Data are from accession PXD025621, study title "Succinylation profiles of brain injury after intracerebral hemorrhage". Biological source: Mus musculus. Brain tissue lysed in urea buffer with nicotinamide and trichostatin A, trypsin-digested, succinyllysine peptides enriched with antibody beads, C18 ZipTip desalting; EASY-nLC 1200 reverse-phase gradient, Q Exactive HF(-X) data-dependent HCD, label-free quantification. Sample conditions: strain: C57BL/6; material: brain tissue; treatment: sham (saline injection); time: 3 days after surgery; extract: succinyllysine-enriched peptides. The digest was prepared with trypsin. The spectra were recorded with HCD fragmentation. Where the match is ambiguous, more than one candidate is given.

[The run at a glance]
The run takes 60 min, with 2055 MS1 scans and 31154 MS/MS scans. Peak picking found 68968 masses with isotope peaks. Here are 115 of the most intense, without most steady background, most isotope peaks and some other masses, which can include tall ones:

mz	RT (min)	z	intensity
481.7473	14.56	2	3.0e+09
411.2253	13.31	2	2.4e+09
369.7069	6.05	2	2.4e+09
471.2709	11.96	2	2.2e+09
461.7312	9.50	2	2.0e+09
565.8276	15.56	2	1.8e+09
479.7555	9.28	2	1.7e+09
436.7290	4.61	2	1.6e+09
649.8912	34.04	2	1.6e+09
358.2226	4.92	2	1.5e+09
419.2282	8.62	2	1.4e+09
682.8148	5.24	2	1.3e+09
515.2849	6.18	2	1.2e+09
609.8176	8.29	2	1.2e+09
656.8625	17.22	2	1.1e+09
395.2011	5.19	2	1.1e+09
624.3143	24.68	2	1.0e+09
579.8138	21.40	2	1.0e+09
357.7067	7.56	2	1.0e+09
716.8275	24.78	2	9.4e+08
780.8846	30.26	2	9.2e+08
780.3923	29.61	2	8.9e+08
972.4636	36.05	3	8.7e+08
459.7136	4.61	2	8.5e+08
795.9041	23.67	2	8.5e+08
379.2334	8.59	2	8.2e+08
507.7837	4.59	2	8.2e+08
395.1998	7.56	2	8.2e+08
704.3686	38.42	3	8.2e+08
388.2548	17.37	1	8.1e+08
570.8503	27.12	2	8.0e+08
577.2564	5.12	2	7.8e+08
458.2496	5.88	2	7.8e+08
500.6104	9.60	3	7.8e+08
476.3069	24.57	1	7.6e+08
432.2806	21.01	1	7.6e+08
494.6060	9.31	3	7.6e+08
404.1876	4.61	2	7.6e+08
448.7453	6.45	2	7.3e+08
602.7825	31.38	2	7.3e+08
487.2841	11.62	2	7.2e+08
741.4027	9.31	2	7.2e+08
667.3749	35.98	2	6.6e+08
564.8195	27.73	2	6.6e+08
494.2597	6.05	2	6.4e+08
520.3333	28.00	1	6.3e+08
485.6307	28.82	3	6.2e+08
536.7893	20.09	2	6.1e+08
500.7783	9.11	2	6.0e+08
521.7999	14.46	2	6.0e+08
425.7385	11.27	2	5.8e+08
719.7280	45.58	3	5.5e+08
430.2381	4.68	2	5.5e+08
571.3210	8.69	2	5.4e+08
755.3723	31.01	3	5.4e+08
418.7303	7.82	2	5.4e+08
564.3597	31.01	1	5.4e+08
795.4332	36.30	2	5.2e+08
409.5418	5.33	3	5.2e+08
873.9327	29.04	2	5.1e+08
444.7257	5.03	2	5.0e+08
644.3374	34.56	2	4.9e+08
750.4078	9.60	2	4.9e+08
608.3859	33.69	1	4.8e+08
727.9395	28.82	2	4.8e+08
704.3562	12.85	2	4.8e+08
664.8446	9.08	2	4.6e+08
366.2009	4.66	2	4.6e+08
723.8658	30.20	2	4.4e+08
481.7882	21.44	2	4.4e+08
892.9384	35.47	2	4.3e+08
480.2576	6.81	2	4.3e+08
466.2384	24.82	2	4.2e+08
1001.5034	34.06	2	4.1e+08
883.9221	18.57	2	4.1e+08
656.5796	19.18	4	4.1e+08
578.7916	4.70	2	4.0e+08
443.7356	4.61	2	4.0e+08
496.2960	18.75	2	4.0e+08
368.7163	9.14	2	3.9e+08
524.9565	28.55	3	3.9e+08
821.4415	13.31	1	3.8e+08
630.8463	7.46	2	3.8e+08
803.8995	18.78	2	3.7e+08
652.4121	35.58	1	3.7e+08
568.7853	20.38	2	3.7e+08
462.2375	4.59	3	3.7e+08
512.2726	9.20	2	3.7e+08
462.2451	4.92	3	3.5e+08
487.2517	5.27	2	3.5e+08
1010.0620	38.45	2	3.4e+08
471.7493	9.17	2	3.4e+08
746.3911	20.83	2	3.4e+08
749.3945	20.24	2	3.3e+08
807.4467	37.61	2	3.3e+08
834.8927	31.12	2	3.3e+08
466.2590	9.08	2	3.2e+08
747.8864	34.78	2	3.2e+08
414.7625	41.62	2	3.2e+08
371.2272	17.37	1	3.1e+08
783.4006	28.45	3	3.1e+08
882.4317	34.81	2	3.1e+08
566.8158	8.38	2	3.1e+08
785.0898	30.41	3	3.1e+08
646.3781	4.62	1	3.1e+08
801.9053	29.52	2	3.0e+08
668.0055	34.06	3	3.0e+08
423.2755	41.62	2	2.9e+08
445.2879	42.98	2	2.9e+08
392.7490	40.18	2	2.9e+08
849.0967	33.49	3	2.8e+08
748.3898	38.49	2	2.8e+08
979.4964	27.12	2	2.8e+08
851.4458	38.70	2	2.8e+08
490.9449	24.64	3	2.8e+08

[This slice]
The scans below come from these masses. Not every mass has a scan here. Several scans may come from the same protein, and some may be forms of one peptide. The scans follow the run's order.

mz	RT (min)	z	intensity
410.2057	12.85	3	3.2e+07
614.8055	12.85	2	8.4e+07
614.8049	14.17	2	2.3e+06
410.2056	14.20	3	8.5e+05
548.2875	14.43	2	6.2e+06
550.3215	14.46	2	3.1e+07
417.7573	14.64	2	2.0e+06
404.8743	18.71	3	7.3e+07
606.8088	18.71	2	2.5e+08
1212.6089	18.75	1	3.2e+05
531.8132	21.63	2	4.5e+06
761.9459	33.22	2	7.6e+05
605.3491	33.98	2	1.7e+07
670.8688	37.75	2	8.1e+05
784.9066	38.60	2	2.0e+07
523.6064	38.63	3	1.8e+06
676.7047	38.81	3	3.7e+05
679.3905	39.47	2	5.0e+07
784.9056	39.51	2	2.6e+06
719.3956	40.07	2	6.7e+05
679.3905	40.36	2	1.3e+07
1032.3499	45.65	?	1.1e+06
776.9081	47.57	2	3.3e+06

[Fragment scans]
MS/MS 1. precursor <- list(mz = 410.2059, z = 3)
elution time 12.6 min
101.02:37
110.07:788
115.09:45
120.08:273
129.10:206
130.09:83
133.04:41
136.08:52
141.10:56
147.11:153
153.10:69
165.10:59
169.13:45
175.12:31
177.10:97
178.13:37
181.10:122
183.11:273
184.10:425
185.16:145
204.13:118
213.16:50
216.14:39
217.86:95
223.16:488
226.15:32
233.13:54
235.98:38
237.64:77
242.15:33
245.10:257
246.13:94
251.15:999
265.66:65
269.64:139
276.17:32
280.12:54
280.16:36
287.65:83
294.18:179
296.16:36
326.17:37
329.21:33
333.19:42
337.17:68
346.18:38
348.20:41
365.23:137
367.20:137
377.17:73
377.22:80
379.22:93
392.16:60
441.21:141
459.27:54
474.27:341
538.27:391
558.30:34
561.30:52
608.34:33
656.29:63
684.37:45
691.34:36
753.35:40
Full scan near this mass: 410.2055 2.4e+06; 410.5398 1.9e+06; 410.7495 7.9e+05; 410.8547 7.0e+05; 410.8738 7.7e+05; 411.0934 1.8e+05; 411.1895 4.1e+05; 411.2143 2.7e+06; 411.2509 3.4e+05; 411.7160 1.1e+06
ID: HLPK(succ)DPM(ox)FK
Estimated confidence: 0.99
Source protein: Citrate synthase, mitochondrial (Cs, Q9CZU6)
What each peak is: imm H 110.07 | imm F 120.08 | y1-H2O 129.10 | y1-NH3 130.09 | y1 147.11 | a2 223.16 | y4-CH4SO++ 237.64 | internal PM(ox) 245.10 | b2 251.15 | y4++ 269.64 | y2-H2O 276.17 | y2 294.18 | internal PK(succ) 326.17 | b5-H2O++ 337.17 | b5++ 346.18 | b3 348.20 | internal PM(ox)F 392.16 | y6++ 441.21 | y4-CH4SO 474.27 | y4 538.27 | b4-H2O 558.30 | b5 691.34

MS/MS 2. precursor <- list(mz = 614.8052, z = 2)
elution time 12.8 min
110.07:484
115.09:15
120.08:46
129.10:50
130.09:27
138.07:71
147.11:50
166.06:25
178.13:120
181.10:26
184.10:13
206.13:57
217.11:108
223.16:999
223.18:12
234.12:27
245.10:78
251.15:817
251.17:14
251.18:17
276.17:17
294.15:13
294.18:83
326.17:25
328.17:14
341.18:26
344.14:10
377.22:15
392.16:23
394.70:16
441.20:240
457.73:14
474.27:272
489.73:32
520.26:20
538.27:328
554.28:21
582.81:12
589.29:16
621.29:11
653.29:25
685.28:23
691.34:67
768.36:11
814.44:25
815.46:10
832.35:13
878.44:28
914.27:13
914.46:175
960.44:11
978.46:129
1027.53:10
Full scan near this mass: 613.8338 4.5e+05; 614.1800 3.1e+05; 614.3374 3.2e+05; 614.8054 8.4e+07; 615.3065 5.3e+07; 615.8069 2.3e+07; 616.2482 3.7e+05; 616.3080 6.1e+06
Same neutral mass as scan 1, in a different charge state and at about the same time. Shared peaks include that scan's b2, b5, y1, y2 and y4.
ID: HLPK(succ)DPM(ox)FK
Estimated confidence: 0.99
Source protein: Citrate synthase, mitochondrial (Cs, Q9CZU6)
What each peak is: imm H 110.07 | imm F 120.08 | y1-H2O 129.10 | y1-NH3 130.09 | y1 147.11 | a2 223.16 | internal PM(ox) 245.10 | b2 251.15 | y2-H2O 276.17 | y2 294.18 | internal PK(succ) 326.17 | internal K(succ)D 344.14 | y3-CH4SO 377.22 | internal PM(ox)F 392.16 | b6++ 394.70 | internal PK(succ)D 441.20 | y7-CH4SO++ 457.73 | y4-CH4SO 474.27 | y7++ 489.73 | y4-H2O 520.26 | y4 538.27 | internal LPK(succ)D 554.28 | parent-CH4SO++ 582.81 | y5 653.29 | internal PK(succ)DPM(ox) 685.28 | b5 691.34 | internal PK(succ)DPM(ox)F 832.35 | y7-CH4SO 914.46 | y7-H2O 960.44 | y7 978.46

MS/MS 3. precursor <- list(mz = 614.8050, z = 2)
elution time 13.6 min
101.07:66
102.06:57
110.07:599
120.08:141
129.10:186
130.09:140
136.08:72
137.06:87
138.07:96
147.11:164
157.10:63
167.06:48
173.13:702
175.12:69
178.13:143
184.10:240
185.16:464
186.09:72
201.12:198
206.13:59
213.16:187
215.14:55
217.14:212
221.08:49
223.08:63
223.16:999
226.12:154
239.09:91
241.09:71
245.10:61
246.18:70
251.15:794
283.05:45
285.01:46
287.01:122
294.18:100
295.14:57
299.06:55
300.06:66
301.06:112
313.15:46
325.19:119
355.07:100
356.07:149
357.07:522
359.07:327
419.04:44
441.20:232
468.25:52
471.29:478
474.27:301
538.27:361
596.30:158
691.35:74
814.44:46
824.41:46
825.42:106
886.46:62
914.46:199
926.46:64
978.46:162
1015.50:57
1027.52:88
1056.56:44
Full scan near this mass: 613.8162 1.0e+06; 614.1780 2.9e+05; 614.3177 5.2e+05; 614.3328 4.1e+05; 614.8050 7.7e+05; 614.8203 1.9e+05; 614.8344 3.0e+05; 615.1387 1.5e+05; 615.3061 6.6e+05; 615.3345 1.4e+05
The same precursor as scan 2. The peaks in common include that scan's b2, b5, y1, y2, y4 and y7.
ID: HLPK(succ)DPM(ox)FK
Estimated confidence: 0.99
Source protein: Citrate synthase, mitochondrial (Cs, Q9CZU6)
What each peak is: imm H 110.07 | imm F 120.08 | y1-H2O 129.10 | y1-NH3 130.09 | y1 147.11 | a2 223.16 | b2 251.15 | y2 294.18 | internal PK(succ)D 441.20 | y4-CH4SO 474.27 | y4 538.27 | b5 691.35 | y7-CH4SO 914.46 | y7 978.46

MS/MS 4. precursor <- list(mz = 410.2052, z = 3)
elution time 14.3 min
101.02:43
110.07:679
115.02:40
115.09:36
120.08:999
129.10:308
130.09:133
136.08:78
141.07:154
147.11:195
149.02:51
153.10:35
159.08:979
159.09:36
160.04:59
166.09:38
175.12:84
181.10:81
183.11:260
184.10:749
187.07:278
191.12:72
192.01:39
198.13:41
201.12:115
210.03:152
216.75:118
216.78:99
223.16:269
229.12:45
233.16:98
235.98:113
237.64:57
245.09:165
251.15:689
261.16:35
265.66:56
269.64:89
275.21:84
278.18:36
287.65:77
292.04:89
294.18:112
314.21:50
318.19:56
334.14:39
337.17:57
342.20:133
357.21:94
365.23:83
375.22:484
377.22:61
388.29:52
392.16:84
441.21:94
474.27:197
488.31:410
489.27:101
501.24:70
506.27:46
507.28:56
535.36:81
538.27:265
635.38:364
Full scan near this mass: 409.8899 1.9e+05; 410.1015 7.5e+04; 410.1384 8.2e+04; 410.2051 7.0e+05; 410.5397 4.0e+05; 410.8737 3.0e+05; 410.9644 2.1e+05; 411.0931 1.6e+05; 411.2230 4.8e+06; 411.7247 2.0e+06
The same neutral mass as scan 3, in a different charge state. Recurring here: that scan's b2, y1, y2 and y4.
ID: HLPK(succ)DPM(ox)FK
Estimated confidence: 0.99
Source protein: Citrate synthase, mitochondrial (Cs, Q9CZU6)
What each peak is: imm H 110.07 | imm F 120.08 | y1-H2O 129.10 | y1-NH3 130.09 | y1 147.11 | a2 223.16 | y4-CH4SO++ 237.64 | b2 251.15 | y4++ 269.64 | y2 294.18 | b5-H2O++ 337.17 | y3-CH4SO 377.22 | internal PM(ox)F 392.16 | y4-CH4SO 474.27 | y4 538.27

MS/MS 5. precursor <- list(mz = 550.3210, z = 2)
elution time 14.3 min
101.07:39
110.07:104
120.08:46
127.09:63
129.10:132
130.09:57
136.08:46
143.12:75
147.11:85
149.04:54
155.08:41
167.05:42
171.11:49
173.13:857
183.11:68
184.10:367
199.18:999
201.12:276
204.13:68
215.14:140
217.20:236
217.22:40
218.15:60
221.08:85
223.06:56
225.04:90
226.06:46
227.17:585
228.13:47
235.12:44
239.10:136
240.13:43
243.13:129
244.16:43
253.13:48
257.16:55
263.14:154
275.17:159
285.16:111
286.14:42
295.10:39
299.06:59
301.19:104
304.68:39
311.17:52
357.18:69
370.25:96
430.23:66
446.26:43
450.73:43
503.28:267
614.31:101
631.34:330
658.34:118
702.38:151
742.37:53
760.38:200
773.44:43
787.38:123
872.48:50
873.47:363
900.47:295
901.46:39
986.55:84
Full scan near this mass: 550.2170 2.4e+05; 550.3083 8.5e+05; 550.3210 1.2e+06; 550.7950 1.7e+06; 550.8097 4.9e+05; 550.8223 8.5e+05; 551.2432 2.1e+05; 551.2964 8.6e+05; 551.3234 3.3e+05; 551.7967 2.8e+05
ID: ILLEQGK(succ)AK
Estimated confidence: 0.90
Source protein: Citrate synthase, mitochondrial (Cs, Q9CZU6)
What each peak is: imm Q 101.07 | y1-H2O 129.10 | y1-NH3 130.09 | y1 147.11 | a2 199.18 | y2-NH3 201.12 | internal LE-CO 215.14 | y2 218.15 | b2 227.17 | internal LE 243.13 | internal GK(succ) 286.14 | internal GK(succ)A 357.18 | y3 446.26 | y4 503.28 | y5-NH3 614.31 | y5 631.34 | y6-H2O 742.37 | y6 760.38 | y7 873.47 | y8 986.55

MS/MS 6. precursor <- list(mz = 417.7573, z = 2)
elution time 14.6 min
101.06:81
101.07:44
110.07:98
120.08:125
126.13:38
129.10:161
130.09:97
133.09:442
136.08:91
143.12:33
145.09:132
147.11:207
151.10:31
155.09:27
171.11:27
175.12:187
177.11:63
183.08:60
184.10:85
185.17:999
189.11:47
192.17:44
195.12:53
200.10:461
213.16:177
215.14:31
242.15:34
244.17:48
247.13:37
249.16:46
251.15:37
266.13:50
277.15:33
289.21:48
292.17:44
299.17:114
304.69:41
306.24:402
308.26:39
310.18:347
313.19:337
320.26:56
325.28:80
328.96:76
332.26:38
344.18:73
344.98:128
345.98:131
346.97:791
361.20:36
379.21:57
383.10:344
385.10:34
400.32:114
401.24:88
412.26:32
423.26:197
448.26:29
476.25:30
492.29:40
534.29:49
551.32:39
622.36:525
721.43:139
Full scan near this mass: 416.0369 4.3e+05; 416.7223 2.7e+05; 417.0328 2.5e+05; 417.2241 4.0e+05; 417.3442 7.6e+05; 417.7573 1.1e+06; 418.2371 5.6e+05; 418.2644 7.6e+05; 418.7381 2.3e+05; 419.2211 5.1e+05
ID: LVAQLYK
Estimated confidence: 0.99
Source protein: Citrate synthase, mitochondrial (Cs, Q9CZU6)
What each peak is: imm Q 101.07 | y1-H2O 129.10 | y1-NH3 130.09 | imm Y 136.08 | y1 147.11 | a2 185.17 | b2 213.16 | y2-H2O 292.17 | internal VAQ 299.17 | y2 310.18 | internal AQL 313.19 | b4 412.26 | y3 423.26 | internal AQLY 476.25 | y4-NH3 534.29 | y4 551.32 | y5 622.36 | y6 721.43

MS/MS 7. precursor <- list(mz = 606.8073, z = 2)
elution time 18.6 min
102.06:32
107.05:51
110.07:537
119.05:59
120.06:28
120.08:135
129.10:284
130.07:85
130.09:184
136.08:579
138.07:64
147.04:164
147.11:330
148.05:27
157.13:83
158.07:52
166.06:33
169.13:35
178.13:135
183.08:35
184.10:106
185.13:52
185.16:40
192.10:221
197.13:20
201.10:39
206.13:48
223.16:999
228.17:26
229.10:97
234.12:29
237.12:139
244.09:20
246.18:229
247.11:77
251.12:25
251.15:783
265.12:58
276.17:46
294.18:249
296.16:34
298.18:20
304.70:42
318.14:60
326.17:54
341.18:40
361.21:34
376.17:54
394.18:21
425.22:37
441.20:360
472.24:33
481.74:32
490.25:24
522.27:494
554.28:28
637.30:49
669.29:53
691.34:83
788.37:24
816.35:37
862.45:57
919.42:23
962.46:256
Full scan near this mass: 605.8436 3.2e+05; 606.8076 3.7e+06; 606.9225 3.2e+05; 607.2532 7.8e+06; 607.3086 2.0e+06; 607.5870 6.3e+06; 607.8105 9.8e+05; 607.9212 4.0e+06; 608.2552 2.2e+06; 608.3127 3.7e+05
Against scan 4, the neutral mass is about 15.99 Da lighter. Shared peaks include scan 4's b2, y1 and y2. Moved by the same mass: that scan's y4 to 522.27.
ID: HLPK(succ)DPMFK
Estimated confidence: 0.99
Source protein: Citrate synthase, mitochondrial (Cs, Q9CZU6)
What each peak is: imm H 110.07 | imm F 120.08 | y1-H2O 129.10 | y1-NH3 130.09 | y1 147.11 | internal PM-CO 201.10 | a2 223.16 | internal PM 229.10 | b2 251.15 | y2-H2O 276.17 | y2 294.18 | internal PK(succ)-CO 298.18 | internal PK(succ) 326.17 | internal PMF 376.17 | y3 425.22 | internal PK(succ)D 441.20 | y7++ 481.74 | y4 522.27 | internal LPK(succ)D 554.28 | y5 637.30 | internal PK(succ)DPM 669.29 | b5 691.34 | internal PK(succ)DPMF 816.35 | b7 919.42 | y7 962.46

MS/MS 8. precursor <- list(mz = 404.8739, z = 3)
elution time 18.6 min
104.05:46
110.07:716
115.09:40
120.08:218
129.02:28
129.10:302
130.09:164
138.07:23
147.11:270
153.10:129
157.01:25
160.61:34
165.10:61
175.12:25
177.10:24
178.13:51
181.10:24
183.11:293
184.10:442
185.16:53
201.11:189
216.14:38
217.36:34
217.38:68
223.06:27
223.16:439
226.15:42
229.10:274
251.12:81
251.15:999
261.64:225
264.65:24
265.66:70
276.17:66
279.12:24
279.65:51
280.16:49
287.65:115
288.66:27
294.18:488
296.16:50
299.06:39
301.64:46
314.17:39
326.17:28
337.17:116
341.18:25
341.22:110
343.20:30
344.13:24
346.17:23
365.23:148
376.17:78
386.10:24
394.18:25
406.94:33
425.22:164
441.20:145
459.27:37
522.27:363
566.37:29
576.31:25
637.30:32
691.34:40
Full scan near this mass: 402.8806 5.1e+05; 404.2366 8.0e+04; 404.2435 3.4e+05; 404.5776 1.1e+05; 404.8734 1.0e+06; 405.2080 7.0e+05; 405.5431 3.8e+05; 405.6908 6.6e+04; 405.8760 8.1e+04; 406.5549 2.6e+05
The same neutral mass as scan 7, at another charge and at about the same time. Recurring here: that scan's b2, b5, y1, y2, y3, y4 and y5.
ID: HLPK(succ)DPMFK
Estimated confidence: 0.99
Source protein: Citrate synthase, mitochondrial (Cs, Q9CZU6)
What each peak is: imm M 104.05 | imm H 110.07 | imm F 120.08 | y1-H2O 129.10 | y1-NH3 130.09 | y1 147.11 | internal PM-CO 201.11 | a2 223.16 | internal PM 229.10 | internal MF-CO 251.12 | b2 251.15 | y4++ 261.64 | y2-H2O 276.17 | internal MF 279.12 | b4-H2O++ 279.65 | b4++ 288.66 | y2 294.18 | internal PK(succ) 326.17 | b5-H2O++ 337.17 | b5++ 346.17 | internal PMF 376.17 | y3 425.22 | internal PK(succ)D 441.20 | y4 522.27 | b4 576.31 | y5 637.30 | b5 691.34

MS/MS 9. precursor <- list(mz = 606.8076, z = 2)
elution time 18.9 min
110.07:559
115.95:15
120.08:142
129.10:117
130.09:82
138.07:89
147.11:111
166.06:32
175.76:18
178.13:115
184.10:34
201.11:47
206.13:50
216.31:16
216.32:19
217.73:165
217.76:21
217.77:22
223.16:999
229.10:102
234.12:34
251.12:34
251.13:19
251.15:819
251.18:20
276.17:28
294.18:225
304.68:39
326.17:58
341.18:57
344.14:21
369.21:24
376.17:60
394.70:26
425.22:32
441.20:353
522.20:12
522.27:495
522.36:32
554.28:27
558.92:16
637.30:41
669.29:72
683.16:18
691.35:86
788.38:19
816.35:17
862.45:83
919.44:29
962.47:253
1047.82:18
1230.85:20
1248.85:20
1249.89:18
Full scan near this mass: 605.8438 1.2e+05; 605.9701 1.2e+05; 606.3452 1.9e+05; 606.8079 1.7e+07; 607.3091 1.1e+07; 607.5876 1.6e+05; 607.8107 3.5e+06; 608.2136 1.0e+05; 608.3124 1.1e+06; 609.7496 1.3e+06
Same precursor as scan 7 and at about the same time. Shared peaks include that scan's b5, b7, y1, y2, y3, y4, y5 and y7.
ID: HLPK(succ)DPMFK
Estimated confidence: 0.99
Source protein: Citrate synthase, mitochondrial (Cs, Q9CZU6)
What each peak is: imm H 110.07 | imm F 120.08 | y1-H2O 129.10 | y1-NH3 130.09 | y1 147.11 | internal PM-CO 201.11 | a2 223.16 | internal PM 229.10 | b2 251.15 | y2-H2O 276.17 | y2 294.18 | internal PK(succ) 326.17 | internal PMF 376.17 | b6++ 394.70 | y3 425.22 | internal PK(succ)D 441.20 | y4 522.27 | internal LPK(succ)D 554.28 | y5 637.30 | internal PK(succ)DPM 669.29 | b5 691.35 | internal PK(succ)DPMF 816.35 | b7 919.44 | y7 962.47

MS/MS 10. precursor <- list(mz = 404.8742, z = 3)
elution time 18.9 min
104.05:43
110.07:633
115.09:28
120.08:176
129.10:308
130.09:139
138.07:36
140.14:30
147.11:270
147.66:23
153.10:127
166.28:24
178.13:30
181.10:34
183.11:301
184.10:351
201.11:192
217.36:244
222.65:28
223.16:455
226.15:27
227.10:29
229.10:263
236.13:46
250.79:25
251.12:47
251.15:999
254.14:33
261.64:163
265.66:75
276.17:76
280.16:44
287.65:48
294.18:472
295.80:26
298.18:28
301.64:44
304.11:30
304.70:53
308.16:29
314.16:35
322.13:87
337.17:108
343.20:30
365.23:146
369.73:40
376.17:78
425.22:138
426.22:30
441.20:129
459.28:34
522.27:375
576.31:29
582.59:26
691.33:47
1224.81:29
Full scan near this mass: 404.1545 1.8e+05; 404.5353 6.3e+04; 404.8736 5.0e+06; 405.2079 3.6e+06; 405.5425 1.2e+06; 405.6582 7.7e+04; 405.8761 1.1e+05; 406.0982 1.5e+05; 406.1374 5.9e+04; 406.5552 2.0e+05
Same neutral mass as scan 9, in a different charge state and at about the same time. Shared peaks include scan 9's b2, b5, y1, y2, y3 and y4.
ID: HLPK(succ)DPMFK
Estimated confidence: 0.99
Source protein: Citrate synthase, mitochondrial (Cs, Q9CZU6)
What each peak is: imm M 104.05 | imm H 110.07 | imm F 120.08 | y1-H2O 129.10 | y1-NH3 130.09 | y1 147.11 | internal PM-CO 201.11 | a2 223.16 | internal PM 229.10 | b2 251.15 | y4++ 261.64 | y2-H2O 276.17 | y2 294.18 | b5-H2O++ 337.17 | internal PMF 376.17 | y3 425.22 | internal PK(succ)D 441.20 | y4 522.27 | b4 576.31 | b5 691.33

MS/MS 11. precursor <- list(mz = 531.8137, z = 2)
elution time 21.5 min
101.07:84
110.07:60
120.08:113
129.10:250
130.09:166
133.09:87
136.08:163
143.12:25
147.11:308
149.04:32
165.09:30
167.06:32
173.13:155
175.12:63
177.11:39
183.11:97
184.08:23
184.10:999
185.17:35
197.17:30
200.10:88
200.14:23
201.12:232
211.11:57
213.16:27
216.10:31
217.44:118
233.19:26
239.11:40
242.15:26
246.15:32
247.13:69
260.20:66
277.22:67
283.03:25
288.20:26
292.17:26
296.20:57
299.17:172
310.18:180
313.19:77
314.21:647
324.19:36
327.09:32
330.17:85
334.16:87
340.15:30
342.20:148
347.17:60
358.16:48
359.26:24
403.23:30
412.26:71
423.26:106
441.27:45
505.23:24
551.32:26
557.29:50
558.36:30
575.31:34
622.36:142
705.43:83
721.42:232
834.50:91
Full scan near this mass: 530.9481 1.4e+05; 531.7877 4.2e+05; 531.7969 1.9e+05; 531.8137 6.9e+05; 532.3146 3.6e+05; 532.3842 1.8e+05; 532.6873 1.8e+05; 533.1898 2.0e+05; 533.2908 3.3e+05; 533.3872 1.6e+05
Relative to scan 6, the neutral mass is about 228.11 Da heavier. Shared peaks include scan 6's y1, y2, y3, y4, y5 and y6. Moved by the same mass: that scan's b2 to 441.27 (b3 here).
ID: K(succ)LVAQLYK
Estimated confidence: 0.90
Source protein: Citrate synthase, mitochondrial (Cs, Q9CZU6)
What each peak is: imm Q 101.07 | y1-H2O 129.10 | y1-NH3 130.09 | imm Y 136.08 | y1 147.11 | a1 201.12 | y2-H2O 292.17 | internal VAQ 299.17 | y2 310.18 | internal AQL 313.19 | a2 314.21 | b2-H2O 324.19 | b2 342.20 | internal LVAQ 412.26 | y3 423.26 | b3 441.27 | y4 551.32 | y5 622.36 | y6 721.42 | y7 834.50

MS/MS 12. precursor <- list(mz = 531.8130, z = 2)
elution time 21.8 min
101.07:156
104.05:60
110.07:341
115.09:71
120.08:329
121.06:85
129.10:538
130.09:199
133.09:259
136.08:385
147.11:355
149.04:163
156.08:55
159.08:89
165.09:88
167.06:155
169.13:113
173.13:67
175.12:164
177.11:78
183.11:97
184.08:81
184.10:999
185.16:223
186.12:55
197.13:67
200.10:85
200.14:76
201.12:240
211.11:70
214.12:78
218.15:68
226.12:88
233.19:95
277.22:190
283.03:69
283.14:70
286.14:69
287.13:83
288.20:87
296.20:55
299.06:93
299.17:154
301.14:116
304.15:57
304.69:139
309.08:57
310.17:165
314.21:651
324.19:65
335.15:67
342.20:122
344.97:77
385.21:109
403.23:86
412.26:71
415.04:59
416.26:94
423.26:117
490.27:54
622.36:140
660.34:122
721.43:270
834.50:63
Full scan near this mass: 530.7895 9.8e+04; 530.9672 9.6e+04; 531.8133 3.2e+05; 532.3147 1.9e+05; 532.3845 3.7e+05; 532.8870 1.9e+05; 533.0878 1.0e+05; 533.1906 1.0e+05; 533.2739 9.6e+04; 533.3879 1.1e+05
Same precursor as scan 11 and at about the same time. Recurring here: scan 11's b2, y1, y2, y3, y5, y6 and y7.
ID: K(succ)LVAQLYK
Estimated confidence: 0.90
Source protein: Citrate synthase, mitochondrial (Cs, Q9CZU6)
What each peak is: imm Q 101.07 | y1-H2O 129.10 | y1-NH3 130.09 | imm Y 136.08 | y1 147.11 | a1 201.12 | internal VAQ 299.17 | y2 310.17 | a2 314.21 | b2-H2O 324.19 | b2 342.20 | internal LVAQ 412.26 | y3 423.26 | y5 622.36 | y6 721.43 | y7 834.50

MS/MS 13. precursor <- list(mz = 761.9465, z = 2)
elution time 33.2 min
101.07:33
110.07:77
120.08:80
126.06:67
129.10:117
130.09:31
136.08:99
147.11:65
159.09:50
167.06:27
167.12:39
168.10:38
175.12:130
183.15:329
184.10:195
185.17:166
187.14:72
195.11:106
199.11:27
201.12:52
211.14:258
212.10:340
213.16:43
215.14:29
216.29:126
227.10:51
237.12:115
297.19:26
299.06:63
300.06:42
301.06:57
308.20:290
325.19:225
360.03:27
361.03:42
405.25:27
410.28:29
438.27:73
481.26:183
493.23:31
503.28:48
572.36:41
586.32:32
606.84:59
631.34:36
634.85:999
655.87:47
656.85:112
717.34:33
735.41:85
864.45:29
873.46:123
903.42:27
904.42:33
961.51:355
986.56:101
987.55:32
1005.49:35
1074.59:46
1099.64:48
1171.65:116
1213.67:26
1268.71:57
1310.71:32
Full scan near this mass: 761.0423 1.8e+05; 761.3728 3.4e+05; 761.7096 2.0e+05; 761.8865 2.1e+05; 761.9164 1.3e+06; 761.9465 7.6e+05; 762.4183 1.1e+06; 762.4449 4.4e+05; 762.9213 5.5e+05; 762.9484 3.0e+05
Relative to scan 5, the neutral mass is about 423.25 Da heavier. Shared peaks include scan 5's y1, y4, y5, y7 and y8.
ID: IVPNILLEQGK(succ)AK
Estimated confidence: 0.90
Source protein: Citrate synthase, mitochondrial (Cs, Q9CZU6)
What each peak is: imm Q 101.07 | y1-H2O 129.10 | y1-NH3 130.09 | y1 147.11 | a2 185.17 | y2-NH3 201.12 | b2 213.16 | y4 503.28 | y5 631.34 | y11++ 655.87 | y7 873.46 | y8 986.56 | y9 1099.64 | y10 1213.67 | y11 1310.71

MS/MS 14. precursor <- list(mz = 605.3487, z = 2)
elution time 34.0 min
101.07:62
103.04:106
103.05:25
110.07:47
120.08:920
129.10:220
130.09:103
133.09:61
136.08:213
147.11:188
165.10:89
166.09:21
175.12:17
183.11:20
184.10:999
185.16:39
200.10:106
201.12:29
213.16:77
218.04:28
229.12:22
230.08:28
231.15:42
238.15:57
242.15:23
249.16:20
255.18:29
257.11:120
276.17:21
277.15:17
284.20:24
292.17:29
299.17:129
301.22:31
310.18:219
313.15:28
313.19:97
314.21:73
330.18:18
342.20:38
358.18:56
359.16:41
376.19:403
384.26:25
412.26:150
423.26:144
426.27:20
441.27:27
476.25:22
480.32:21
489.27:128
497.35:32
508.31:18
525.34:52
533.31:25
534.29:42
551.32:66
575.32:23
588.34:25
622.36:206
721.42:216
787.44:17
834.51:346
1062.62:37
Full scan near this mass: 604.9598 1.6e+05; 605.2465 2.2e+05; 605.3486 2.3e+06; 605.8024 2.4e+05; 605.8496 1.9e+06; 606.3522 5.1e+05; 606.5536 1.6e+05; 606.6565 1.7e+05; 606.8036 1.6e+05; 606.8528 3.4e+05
Relative to scan 11, this peptide measures about 147.07 Da heavier. Recurring here: that scan's y1, y2, y3, y4, y5, y6 and y7. Shifted by that mass: that scan's b2 to 489.27 (b3 here), b3 to 588.34 (b4 here).
ID: FK(succ)LVAQLYK
Estimated confidence: 0.90
Source protein: Citrate synthase, mitochondrial (Cs, Q9CZU6)
What each peak is: imm Q 101.07 | imm F 120.08 | y1-H2O 129.10 | y1-NH3 130.09 | imm Y 136.08 | y1 147.11 | internal LV-CO 185.16 | internal AQ 200.10 | internal LV 213.16 | internal QL 242.15 | internal LVA 284.20 | y2-H2O 292.17 | internal VAQ 299.17 | y2 310.18 | internal AQL 313.19 | internal K(succ)L-CO 314.21 | internal K(succ)L 342.20 | b2-H2O 358.18 | b2-NH3 359.16 | b2 376.19 | internal LVAQ 412.26 | y3 423.26 | internal K(succ)LV 441.27 | b3 489.27 | y4-H2O 533.31 | y4-NH3 534.29 | y4 551.32 | b4 588.34 | y5 622.36 | y6 721.42 | b6 787.44 | y7 834.51 | y8 1062.62

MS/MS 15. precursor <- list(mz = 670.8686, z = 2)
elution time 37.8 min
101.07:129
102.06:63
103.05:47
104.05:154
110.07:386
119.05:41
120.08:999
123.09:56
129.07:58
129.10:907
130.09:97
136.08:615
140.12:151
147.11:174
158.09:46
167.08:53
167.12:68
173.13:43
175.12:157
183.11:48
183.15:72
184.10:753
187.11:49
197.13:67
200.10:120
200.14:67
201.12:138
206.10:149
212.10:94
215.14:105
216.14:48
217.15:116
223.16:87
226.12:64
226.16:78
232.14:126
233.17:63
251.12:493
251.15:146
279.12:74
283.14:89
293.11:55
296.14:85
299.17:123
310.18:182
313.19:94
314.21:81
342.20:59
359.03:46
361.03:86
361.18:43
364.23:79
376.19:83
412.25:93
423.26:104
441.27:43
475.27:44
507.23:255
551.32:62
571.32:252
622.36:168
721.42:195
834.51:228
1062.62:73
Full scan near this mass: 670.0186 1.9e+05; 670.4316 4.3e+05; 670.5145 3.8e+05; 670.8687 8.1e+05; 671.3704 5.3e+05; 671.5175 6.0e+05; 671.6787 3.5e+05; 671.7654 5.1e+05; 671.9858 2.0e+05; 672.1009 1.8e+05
Relative to scan 14, this peptide measures about 131.04 Da heavier. Shared peaks include that scan's y1, y2, y3, y4, y5, y6, y7 and y8. Moved by the same mass: scan 14's b2 to 507.23 (b3 here).
ID: MFK(succ)LVAQLYK
Estimated confidence: 0.90
Source protein: Citrate synthase, mitochondrial (Cs, Q9CZU6)
What each peak is: imm Q 101.07 | imm M 104.05 | imm F 120.08 | y1-H2O 129.10 | y1-NH3 130.09 | imm Y 136.08 | y1 147.11 | a2 251.12 | b2 279.12 | internal VAQ 299.17 | y2 310.18 | internal AQL 313.19 | internal LVAQ 412.25 | y3 423.26 | internal K(succ)LV 441.27 | b3 507.23 | y4 551.32 | y5 622.36 | y6 721.42 | y7 834.51 | y8 1062.62

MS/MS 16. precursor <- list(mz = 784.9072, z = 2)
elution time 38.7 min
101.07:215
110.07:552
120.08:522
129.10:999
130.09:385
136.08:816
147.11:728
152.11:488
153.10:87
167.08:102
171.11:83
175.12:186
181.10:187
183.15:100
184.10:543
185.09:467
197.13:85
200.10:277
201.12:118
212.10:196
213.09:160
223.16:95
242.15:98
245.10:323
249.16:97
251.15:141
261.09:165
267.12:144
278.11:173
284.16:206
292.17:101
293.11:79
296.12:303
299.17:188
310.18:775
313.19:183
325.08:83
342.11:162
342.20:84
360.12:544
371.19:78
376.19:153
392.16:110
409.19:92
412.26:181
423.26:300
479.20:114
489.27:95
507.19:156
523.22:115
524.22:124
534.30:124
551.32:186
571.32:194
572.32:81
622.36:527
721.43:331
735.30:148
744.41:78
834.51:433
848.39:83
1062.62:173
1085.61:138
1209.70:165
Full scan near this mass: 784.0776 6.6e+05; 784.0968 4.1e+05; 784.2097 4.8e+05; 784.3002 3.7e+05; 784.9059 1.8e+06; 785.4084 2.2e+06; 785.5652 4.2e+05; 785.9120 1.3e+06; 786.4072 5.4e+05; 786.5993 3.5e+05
Against scan 15, this peptide measures about 228.08 Da heavier. Shared peaks include that scan's y1, y2, y3, y4, y5, y6, y7 and y8. Moved by the same mass: scan 15's b2 to 507.19 (b4 here), b3 to 735.30 (b5 here).
ID: DPM(ox)FK(succ)LVAQLYK
Estimated confidence: 0.99
Source protein: Citrate synthase, mitochondrial (Cs, Q9CZU6)
What each peak is: imm Q 101.07 | imm F 120.08 | y1-H2O 129.10 | y1-NH3 130.09 | imm Y 136.08 | y1 147.11 | internal VA 171.11 | a2 185.09 | internal AQ 200.10 | b2 213.09 | internal QL 242.15 | internal PM(ox) 245.10 | y2-H2O 292.17 | b3-CH4SO 296.12 | internal VAQ 299.17 | y2 310.18 | internal AQL 313.19 | b3-H2O 342.11 | internal K(succ)L 342.20 | b3 360.12 | internal FK(succ) 376.19 | internal PM(ox)F 392.16 | internal LVAQ 412.26 | y3 423.26 | a4 479.20 | internal FK(succ)L 489.27 | b4 507.19 | internal M(ox)FK(succ) 523.22 | y4-NH3 534.30 | y4 551.32 | y5 622.36 | y6 721.43 | b5 735.30 | y7 834.51 | b6 848.39 | y8 1062.62 | y9 1209.70

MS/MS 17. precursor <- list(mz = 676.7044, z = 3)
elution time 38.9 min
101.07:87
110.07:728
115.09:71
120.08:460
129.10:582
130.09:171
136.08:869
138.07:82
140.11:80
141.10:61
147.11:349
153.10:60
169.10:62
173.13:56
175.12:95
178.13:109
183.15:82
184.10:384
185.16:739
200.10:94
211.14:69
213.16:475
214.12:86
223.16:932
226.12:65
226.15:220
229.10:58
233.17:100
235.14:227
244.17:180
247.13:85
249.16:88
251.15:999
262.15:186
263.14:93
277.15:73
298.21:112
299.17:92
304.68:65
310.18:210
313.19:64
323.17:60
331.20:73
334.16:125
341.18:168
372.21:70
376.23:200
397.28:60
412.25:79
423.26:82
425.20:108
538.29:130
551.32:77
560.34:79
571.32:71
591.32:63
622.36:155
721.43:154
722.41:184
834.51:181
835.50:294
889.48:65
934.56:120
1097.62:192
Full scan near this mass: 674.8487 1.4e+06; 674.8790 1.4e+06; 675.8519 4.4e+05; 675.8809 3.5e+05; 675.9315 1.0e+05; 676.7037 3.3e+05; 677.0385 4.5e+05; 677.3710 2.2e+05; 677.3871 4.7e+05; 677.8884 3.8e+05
Relative to scan 15, the neutral mass is about 687.37 Da heavier. Recurring here: that scan's y1, y2, y3, y4, y5, y6 and y7.
ID: HLPKDPMFK(succ)LVAQLYK
Estimated confidence: 0.98
Source protein: Citrate synthase, mitochondrial (Cs, Q9CZU6)
What each peak is: imm Q 101.07 | imm H 110.07 | imm F 120.08 | y1-H2O 129.10 | y1-NH3 130.09 | imm Y 136.08 | y1 147.11 | internal LP-CO 183.15 | internal LV-CO 185.16 | internal AQ 200.10 | internal LP 211.14 | internal LV 213.16 | a2 223.16 | internal PK 226.15 | internal PM 229.10 | internal LY-CO 249.16 | b2 251.15 | internal LY 277.15 | internal VAQ 299.17 | y2 310.18 | internal AQL 313.19 | internal PKD 341.18 | internal LVAQ 412.25 | y3 423.26 | y4 551.32 | b5 591.32 | y5 622.36 | y6 721.43 | y7 834.51 | y14++ 889.48

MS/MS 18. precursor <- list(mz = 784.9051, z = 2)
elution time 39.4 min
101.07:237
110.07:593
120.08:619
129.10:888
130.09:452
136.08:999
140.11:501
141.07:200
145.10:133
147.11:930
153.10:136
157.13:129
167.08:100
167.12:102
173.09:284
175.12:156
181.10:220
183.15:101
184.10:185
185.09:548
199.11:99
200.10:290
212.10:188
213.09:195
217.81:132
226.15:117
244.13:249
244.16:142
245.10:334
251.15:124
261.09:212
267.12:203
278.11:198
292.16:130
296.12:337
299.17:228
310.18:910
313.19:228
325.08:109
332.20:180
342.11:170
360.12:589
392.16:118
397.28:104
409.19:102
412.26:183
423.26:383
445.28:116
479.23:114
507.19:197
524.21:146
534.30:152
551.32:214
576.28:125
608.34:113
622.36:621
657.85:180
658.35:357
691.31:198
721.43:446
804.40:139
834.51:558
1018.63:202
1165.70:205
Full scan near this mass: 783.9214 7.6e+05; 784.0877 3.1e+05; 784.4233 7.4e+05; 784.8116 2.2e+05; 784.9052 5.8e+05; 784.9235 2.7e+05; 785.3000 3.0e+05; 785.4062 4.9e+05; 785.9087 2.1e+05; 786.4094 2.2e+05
The same precursor as scan 16. The peaks in common include that scan's b4, y1, y2, y3, y4, y5, y6 and y7.
ID: DPM(ox)FK(succ)LVAQLYK
Estimated confidence: 0.99
Source protein: Citrate synthase, mitochondrial (Cs, Q9CZU6)
What each peak is: imm Q 101.07 | imm F 120.08 | y1-H2O 129.10 | y1-NH3 130.09 | imm Y 136.08 | y1 147.11 | a2 185.09 | internal AQ 200.10 | b2 213.09 | internal PM(ox) 245.10 | y2-H2O 292.16 | b3-CH4SO 296.12 | internal VAQ 299.17 | y2 310.18 | internal AQL 313.19 | b3-H2O 342.11 | b3 360.12 | internal PM(ox)F 392.16 | internal LVAQ 412.26 | y3 423.26 | b4 507.19 | y4-NH3 534.30 | y4 551.32 | y5 622.36 | y6 721.43 | y7 834.51

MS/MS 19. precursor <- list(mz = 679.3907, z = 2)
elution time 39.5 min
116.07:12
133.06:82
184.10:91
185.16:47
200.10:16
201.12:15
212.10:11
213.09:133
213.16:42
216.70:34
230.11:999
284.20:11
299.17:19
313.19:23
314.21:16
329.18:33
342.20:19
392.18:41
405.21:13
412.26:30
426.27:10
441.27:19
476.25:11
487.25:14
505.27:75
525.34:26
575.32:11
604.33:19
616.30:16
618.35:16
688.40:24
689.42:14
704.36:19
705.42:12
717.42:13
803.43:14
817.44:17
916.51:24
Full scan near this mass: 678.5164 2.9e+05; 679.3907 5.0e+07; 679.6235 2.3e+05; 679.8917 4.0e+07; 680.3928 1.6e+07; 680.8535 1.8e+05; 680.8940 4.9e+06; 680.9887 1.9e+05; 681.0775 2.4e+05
ID: LVAQLYK(succ)IVPN
Estimated confidence: 0.90
Source protein: Citrate synthase, mitochondrial (Cs, Q9CZU6)
What each peak is: y1 133.06 | a2 185.16 | internal AQ 200.10 | y2-H2O 212.10 | y2-NH3 213.09 | b2 213.16 | y2 230.11 | b3 284.20 | internal VAQ 299.17 | internal AQL 313.19 | internal K(succ)I-CO 314.21 | y3 329.18 | internal K(succ)I 342.20 | internal YK(succ) 392.18 | internal QLY 405.21 | b4 412.26 | internal K(succ)IV 441.27 | internal AQLY 476.25 | internal LYK(succ) 505.27 | b5 525.34 | internal YK(succ)IV 604.33 | internal LYK(succ)I 618.35 | b6 688.40 | b7 916.51

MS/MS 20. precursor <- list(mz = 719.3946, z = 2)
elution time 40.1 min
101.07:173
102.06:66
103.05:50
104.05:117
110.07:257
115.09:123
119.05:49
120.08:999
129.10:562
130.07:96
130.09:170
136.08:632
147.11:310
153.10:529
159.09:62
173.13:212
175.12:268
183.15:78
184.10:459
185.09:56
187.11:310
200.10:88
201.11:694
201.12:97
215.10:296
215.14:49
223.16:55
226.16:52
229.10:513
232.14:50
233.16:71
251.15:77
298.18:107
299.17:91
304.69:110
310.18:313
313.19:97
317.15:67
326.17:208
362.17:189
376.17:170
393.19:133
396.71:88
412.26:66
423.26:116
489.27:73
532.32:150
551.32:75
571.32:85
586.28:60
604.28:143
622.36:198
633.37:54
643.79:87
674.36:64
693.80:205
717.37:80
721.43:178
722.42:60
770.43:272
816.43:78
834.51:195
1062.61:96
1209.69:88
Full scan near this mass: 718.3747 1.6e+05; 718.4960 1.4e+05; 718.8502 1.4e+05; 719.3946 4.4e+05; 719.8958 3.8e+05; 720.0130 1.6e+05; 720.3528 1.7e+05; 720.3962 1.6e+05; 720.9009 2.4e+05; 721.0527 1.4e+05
Relative to scan 15, this peptide measures about 97.05 Da heavier. The peaks in common include that scan's y1, y2, y3, y4, y5, y6, y7 and y8. Shifted by that mass: that scan's b2 to 376.17 (b3 here), b3 to 604.28 (b4 here).
ID: PMFK(succ)LVAQLYK
Estimated confidence: 0.90
Source protein: Citrate synthase, mitochondrial (Cs, Q9CZU6)
What each peak is: imm Q 101.07 | imm M 104.05 | imm F 120.08 | y1-H2O 129.10 | y1-NH3 130.09 | imm Y 136.08 | y1 147.11 | internal AQ 200.10 | a2 201.11 | b2 229.10 | internal VAQ 299.17 | y2 310.18 | internal AQL 313.19 | b3 376.17 | internal LVAQ 412.26 | y3 423.26 | internal FK(succ)L 489.27 | y4 551.32 | b4-H2O 586.28 | b4 604.28 | y5 622.36 | b5 717.37 | y6 721.43 | b6 816.43 | y7 834.51 | y8 1062.61 | y9 1209.69

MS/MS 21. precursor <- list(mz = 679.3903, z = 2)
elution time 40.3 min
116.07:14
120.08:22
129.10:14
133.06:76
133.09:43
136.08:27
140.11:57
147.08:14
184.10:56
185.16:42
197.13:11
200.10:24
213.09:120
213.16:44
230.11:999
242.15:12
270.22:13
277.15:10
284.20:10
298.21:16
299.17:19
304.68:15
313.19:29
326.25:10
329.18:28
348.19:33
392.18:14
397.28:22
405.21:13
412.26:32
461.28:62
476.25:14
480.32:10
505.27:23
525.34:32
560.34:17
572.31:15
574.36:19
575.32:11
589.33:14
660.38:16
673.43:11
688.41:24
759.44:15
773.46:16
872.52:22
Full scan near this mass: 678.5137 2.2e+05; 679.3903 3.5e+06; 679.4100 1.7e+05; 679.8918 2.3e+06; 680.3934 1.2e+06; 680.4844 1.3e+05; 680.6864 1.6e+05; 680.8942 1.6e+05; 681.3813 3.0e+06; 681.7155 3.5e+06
Same precursor as scan 19. The peaks in common include that scan's b2, b3, b4, b5, b6, y1, y2 and y3.
ID: LVAQLYK(succ)IVPN
Estimated confidence: 0.90
Source protein: Citrate synthase, mitochondrial (Cs, Q9CZU6)
What each peak is: y1 133.06 | imm Y 136.08 | a2 185.16 | internal VP 197.13 | internal AQ 200.10 | y2-NH3 213.09 | b2 213.16 | y2 230.11 | internal QL 242.15 | internal LY 277.15 | b3 284.20 | internal VAQ 299.17 | internal AQL 313.19 | y3 329.18 | internal YK(succ) 392.18 | internal QLY 405.21 | b4 412.26 | internal AQLY 476.25 | internal LYK(succ) 505.27 | b5 525.34 | b6 688.41

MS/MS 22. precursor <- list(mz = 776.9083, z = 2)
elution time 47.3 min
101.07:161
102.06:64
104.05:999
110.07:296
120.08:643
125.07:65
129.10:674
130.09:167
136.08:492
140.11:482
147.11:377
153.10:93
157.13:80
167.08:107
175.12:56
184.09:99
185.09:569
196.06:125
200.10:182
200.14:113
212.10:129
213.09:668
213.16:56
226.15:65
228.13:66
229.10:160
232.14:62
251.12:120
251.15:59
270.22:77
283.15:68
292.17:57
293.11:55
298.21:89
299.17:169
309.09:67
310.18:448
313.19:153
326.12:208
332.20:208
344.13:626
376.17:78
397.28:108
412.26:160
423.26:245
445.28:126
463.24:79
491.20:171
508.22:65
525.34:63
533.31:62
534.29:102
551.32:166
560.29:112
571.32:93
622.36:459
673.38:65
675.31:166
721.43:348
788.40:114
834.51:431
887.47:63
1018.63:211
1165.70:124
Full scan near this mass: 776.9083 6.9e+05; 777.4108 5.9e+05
Against scan 18, the neutral mass is about 15.99 Da lighter. Shared peaks include that scan's b2, y1, y2, y3, y4, y5, y6 and y7. Shifted by that mass: scan 18's b3 to 344.13, b4 to 491.20.
ID: DPMFK(succ)LVAQLYK
Estimated confidence: 0.99
Source protein: Citrate synthase, mitochondrial (Cs, Q9CZU6)
What each peak is: imm Q 101.07 | imm M 104.05 | imm F 120.08 | y1-H2O 129.10 | y1-NH3 130.09 | imm Y 136.08 | y1 147.11 | a2 185.09 | internal AQ 200.10 | b2 213.09 | internal LV 213.16 | internal PM 229.10 | y2-H2O 292.17 | internal VAQ 299.17 | y2 310.18 | internal AQL 313.19 | b3-H2O 326.12 | b3 344.13 | internal PMF 376.17 | internal LVAQ 412.26 | y3 423.26 | b4 491.20 | y4-H2O 533.31 | y4-NH3 534.29 | y4 551.32 | y5 622.36 | y6 721.43 | y7 834.51

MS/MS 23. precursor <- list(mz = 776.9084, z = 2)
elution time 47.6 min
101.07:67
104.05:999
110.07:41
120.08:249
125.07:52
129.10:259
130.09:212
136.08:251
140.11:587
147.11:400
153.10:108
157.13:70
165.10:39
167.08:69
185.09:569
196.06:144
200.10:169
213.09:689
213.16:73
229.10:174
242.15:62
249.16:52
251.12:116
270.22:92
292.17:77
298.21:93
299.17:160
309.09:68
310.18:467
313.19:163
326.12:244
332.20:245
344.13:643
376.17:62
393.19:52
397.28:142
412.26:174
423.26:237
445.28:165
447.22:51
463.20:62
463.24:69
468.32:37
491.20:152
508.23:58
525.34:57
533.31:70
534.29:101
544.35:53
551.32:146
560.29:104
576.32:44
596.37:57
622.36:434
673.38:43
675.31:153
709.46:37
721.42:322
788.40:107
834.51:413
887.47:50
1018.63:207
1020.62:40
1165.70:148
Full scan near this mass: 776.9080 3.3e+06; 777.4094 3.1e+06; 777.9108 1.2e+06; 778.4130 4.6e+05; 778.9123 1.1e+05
Same precursor as scan 22 and at about the same time. Shared peaks include scan 22's b4, y1, y2, y3, y4, y5, y6 and y7.
ID: DPMFK(succ)LVAQLYK
Estimated confidence: 0.99
Source protein: Citrate synthase, mitochondrial (Cs, Q9CZU6)
What each peak is: imm Q 101.07 | imm M 104.05 | imm F 120.08 | y1-H2O 129.10 | y1-NH3 130.09 | imm Y 136.08 | y1 147.11 | a2 185.09 | internal AQ 200.10 | b2 213.09 | internal LV 213.16 | internal PM 229.10 | internal QL 242.15 | y2-H2O 292.17 | internal VAQ 299.17 | y2 310.18 | internal AQL 313.19 | b3-H2O 326.12 | b3 344.13 | internal PMF 376.17 | internal LVAQ 412.26 | y3 423.26 | a4 463.20 | b4 491.20 | y4-H2O 533.31 | y4-NH3 534.29 | y4 551.32 | y5 622.36 | y6 721.42 | y7 834.51

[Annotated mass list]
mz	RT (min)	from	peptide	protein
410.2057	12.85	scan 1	HLPK(succ)DPM(ox)FK	Cs
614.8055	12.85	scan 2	HLPK(succ)DPM(ox)FK	Cs
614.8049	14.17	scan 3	HLPK(succ)DPM(ox)FK	Cs
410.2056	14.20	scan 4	HLPK(succ)DPM(ox)FK	Cs
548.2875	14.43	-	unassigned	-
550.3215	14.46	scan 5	ILLEQGK(succ)AK	Cs
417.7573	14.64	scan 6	LVAQLYK	Cs
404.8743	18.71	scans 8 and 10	HLPK(succ)DPMFK	Cs
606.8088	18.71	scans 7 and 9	HLPK(succ)DPMFK	Cs
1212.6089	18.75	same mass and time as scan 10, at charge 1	HLPK(succ)DPMFK	Cs
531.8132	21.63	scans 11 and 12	K(succ)LVAQLYK	Cs
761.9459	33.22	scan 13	IVPNILLEQGK(succ)AK	Cs
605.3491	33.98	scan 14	FK(succ)LVAQLYK	Cs
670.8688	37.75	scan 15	MFK(succ)LVAQLYK	Cs
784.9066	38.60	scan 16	DPM(ox)FK(succ)LVAQLYK	Cs
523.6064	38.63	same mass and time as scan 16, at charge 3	DPM(ox)FK(succ)LVAQLYK	Cs
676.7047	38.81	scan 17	HLPKDPMFK(succ)LVAQLYK	Cs
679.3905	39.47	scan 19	LVAQLYK(succ)IVPN	Cs
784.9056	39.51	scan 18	DPM(ox)FK(succ)LVAQLYK	Cs
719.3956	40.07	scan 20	PMFK(succ)LVAQLYK	Cs
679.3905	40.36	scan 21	LVAQLYK(succ)IVPN	Cs
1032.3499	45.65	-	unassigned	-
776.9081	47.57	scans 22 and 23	DPMFK(succ)LVAQLYK	Cs

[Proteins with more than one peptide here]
- Scans 1, 2, 3, 4, 5, 6, 7, 8, 9, 10, 11, 12, 13, 14, 15, 16, 17, 18, 19, 20, 21, 22 and 23: 11 peptides of Citrate synthase, mitochondrial (Cs, Q9CZU6). These scans cover residues 367-395 of its 464 residues.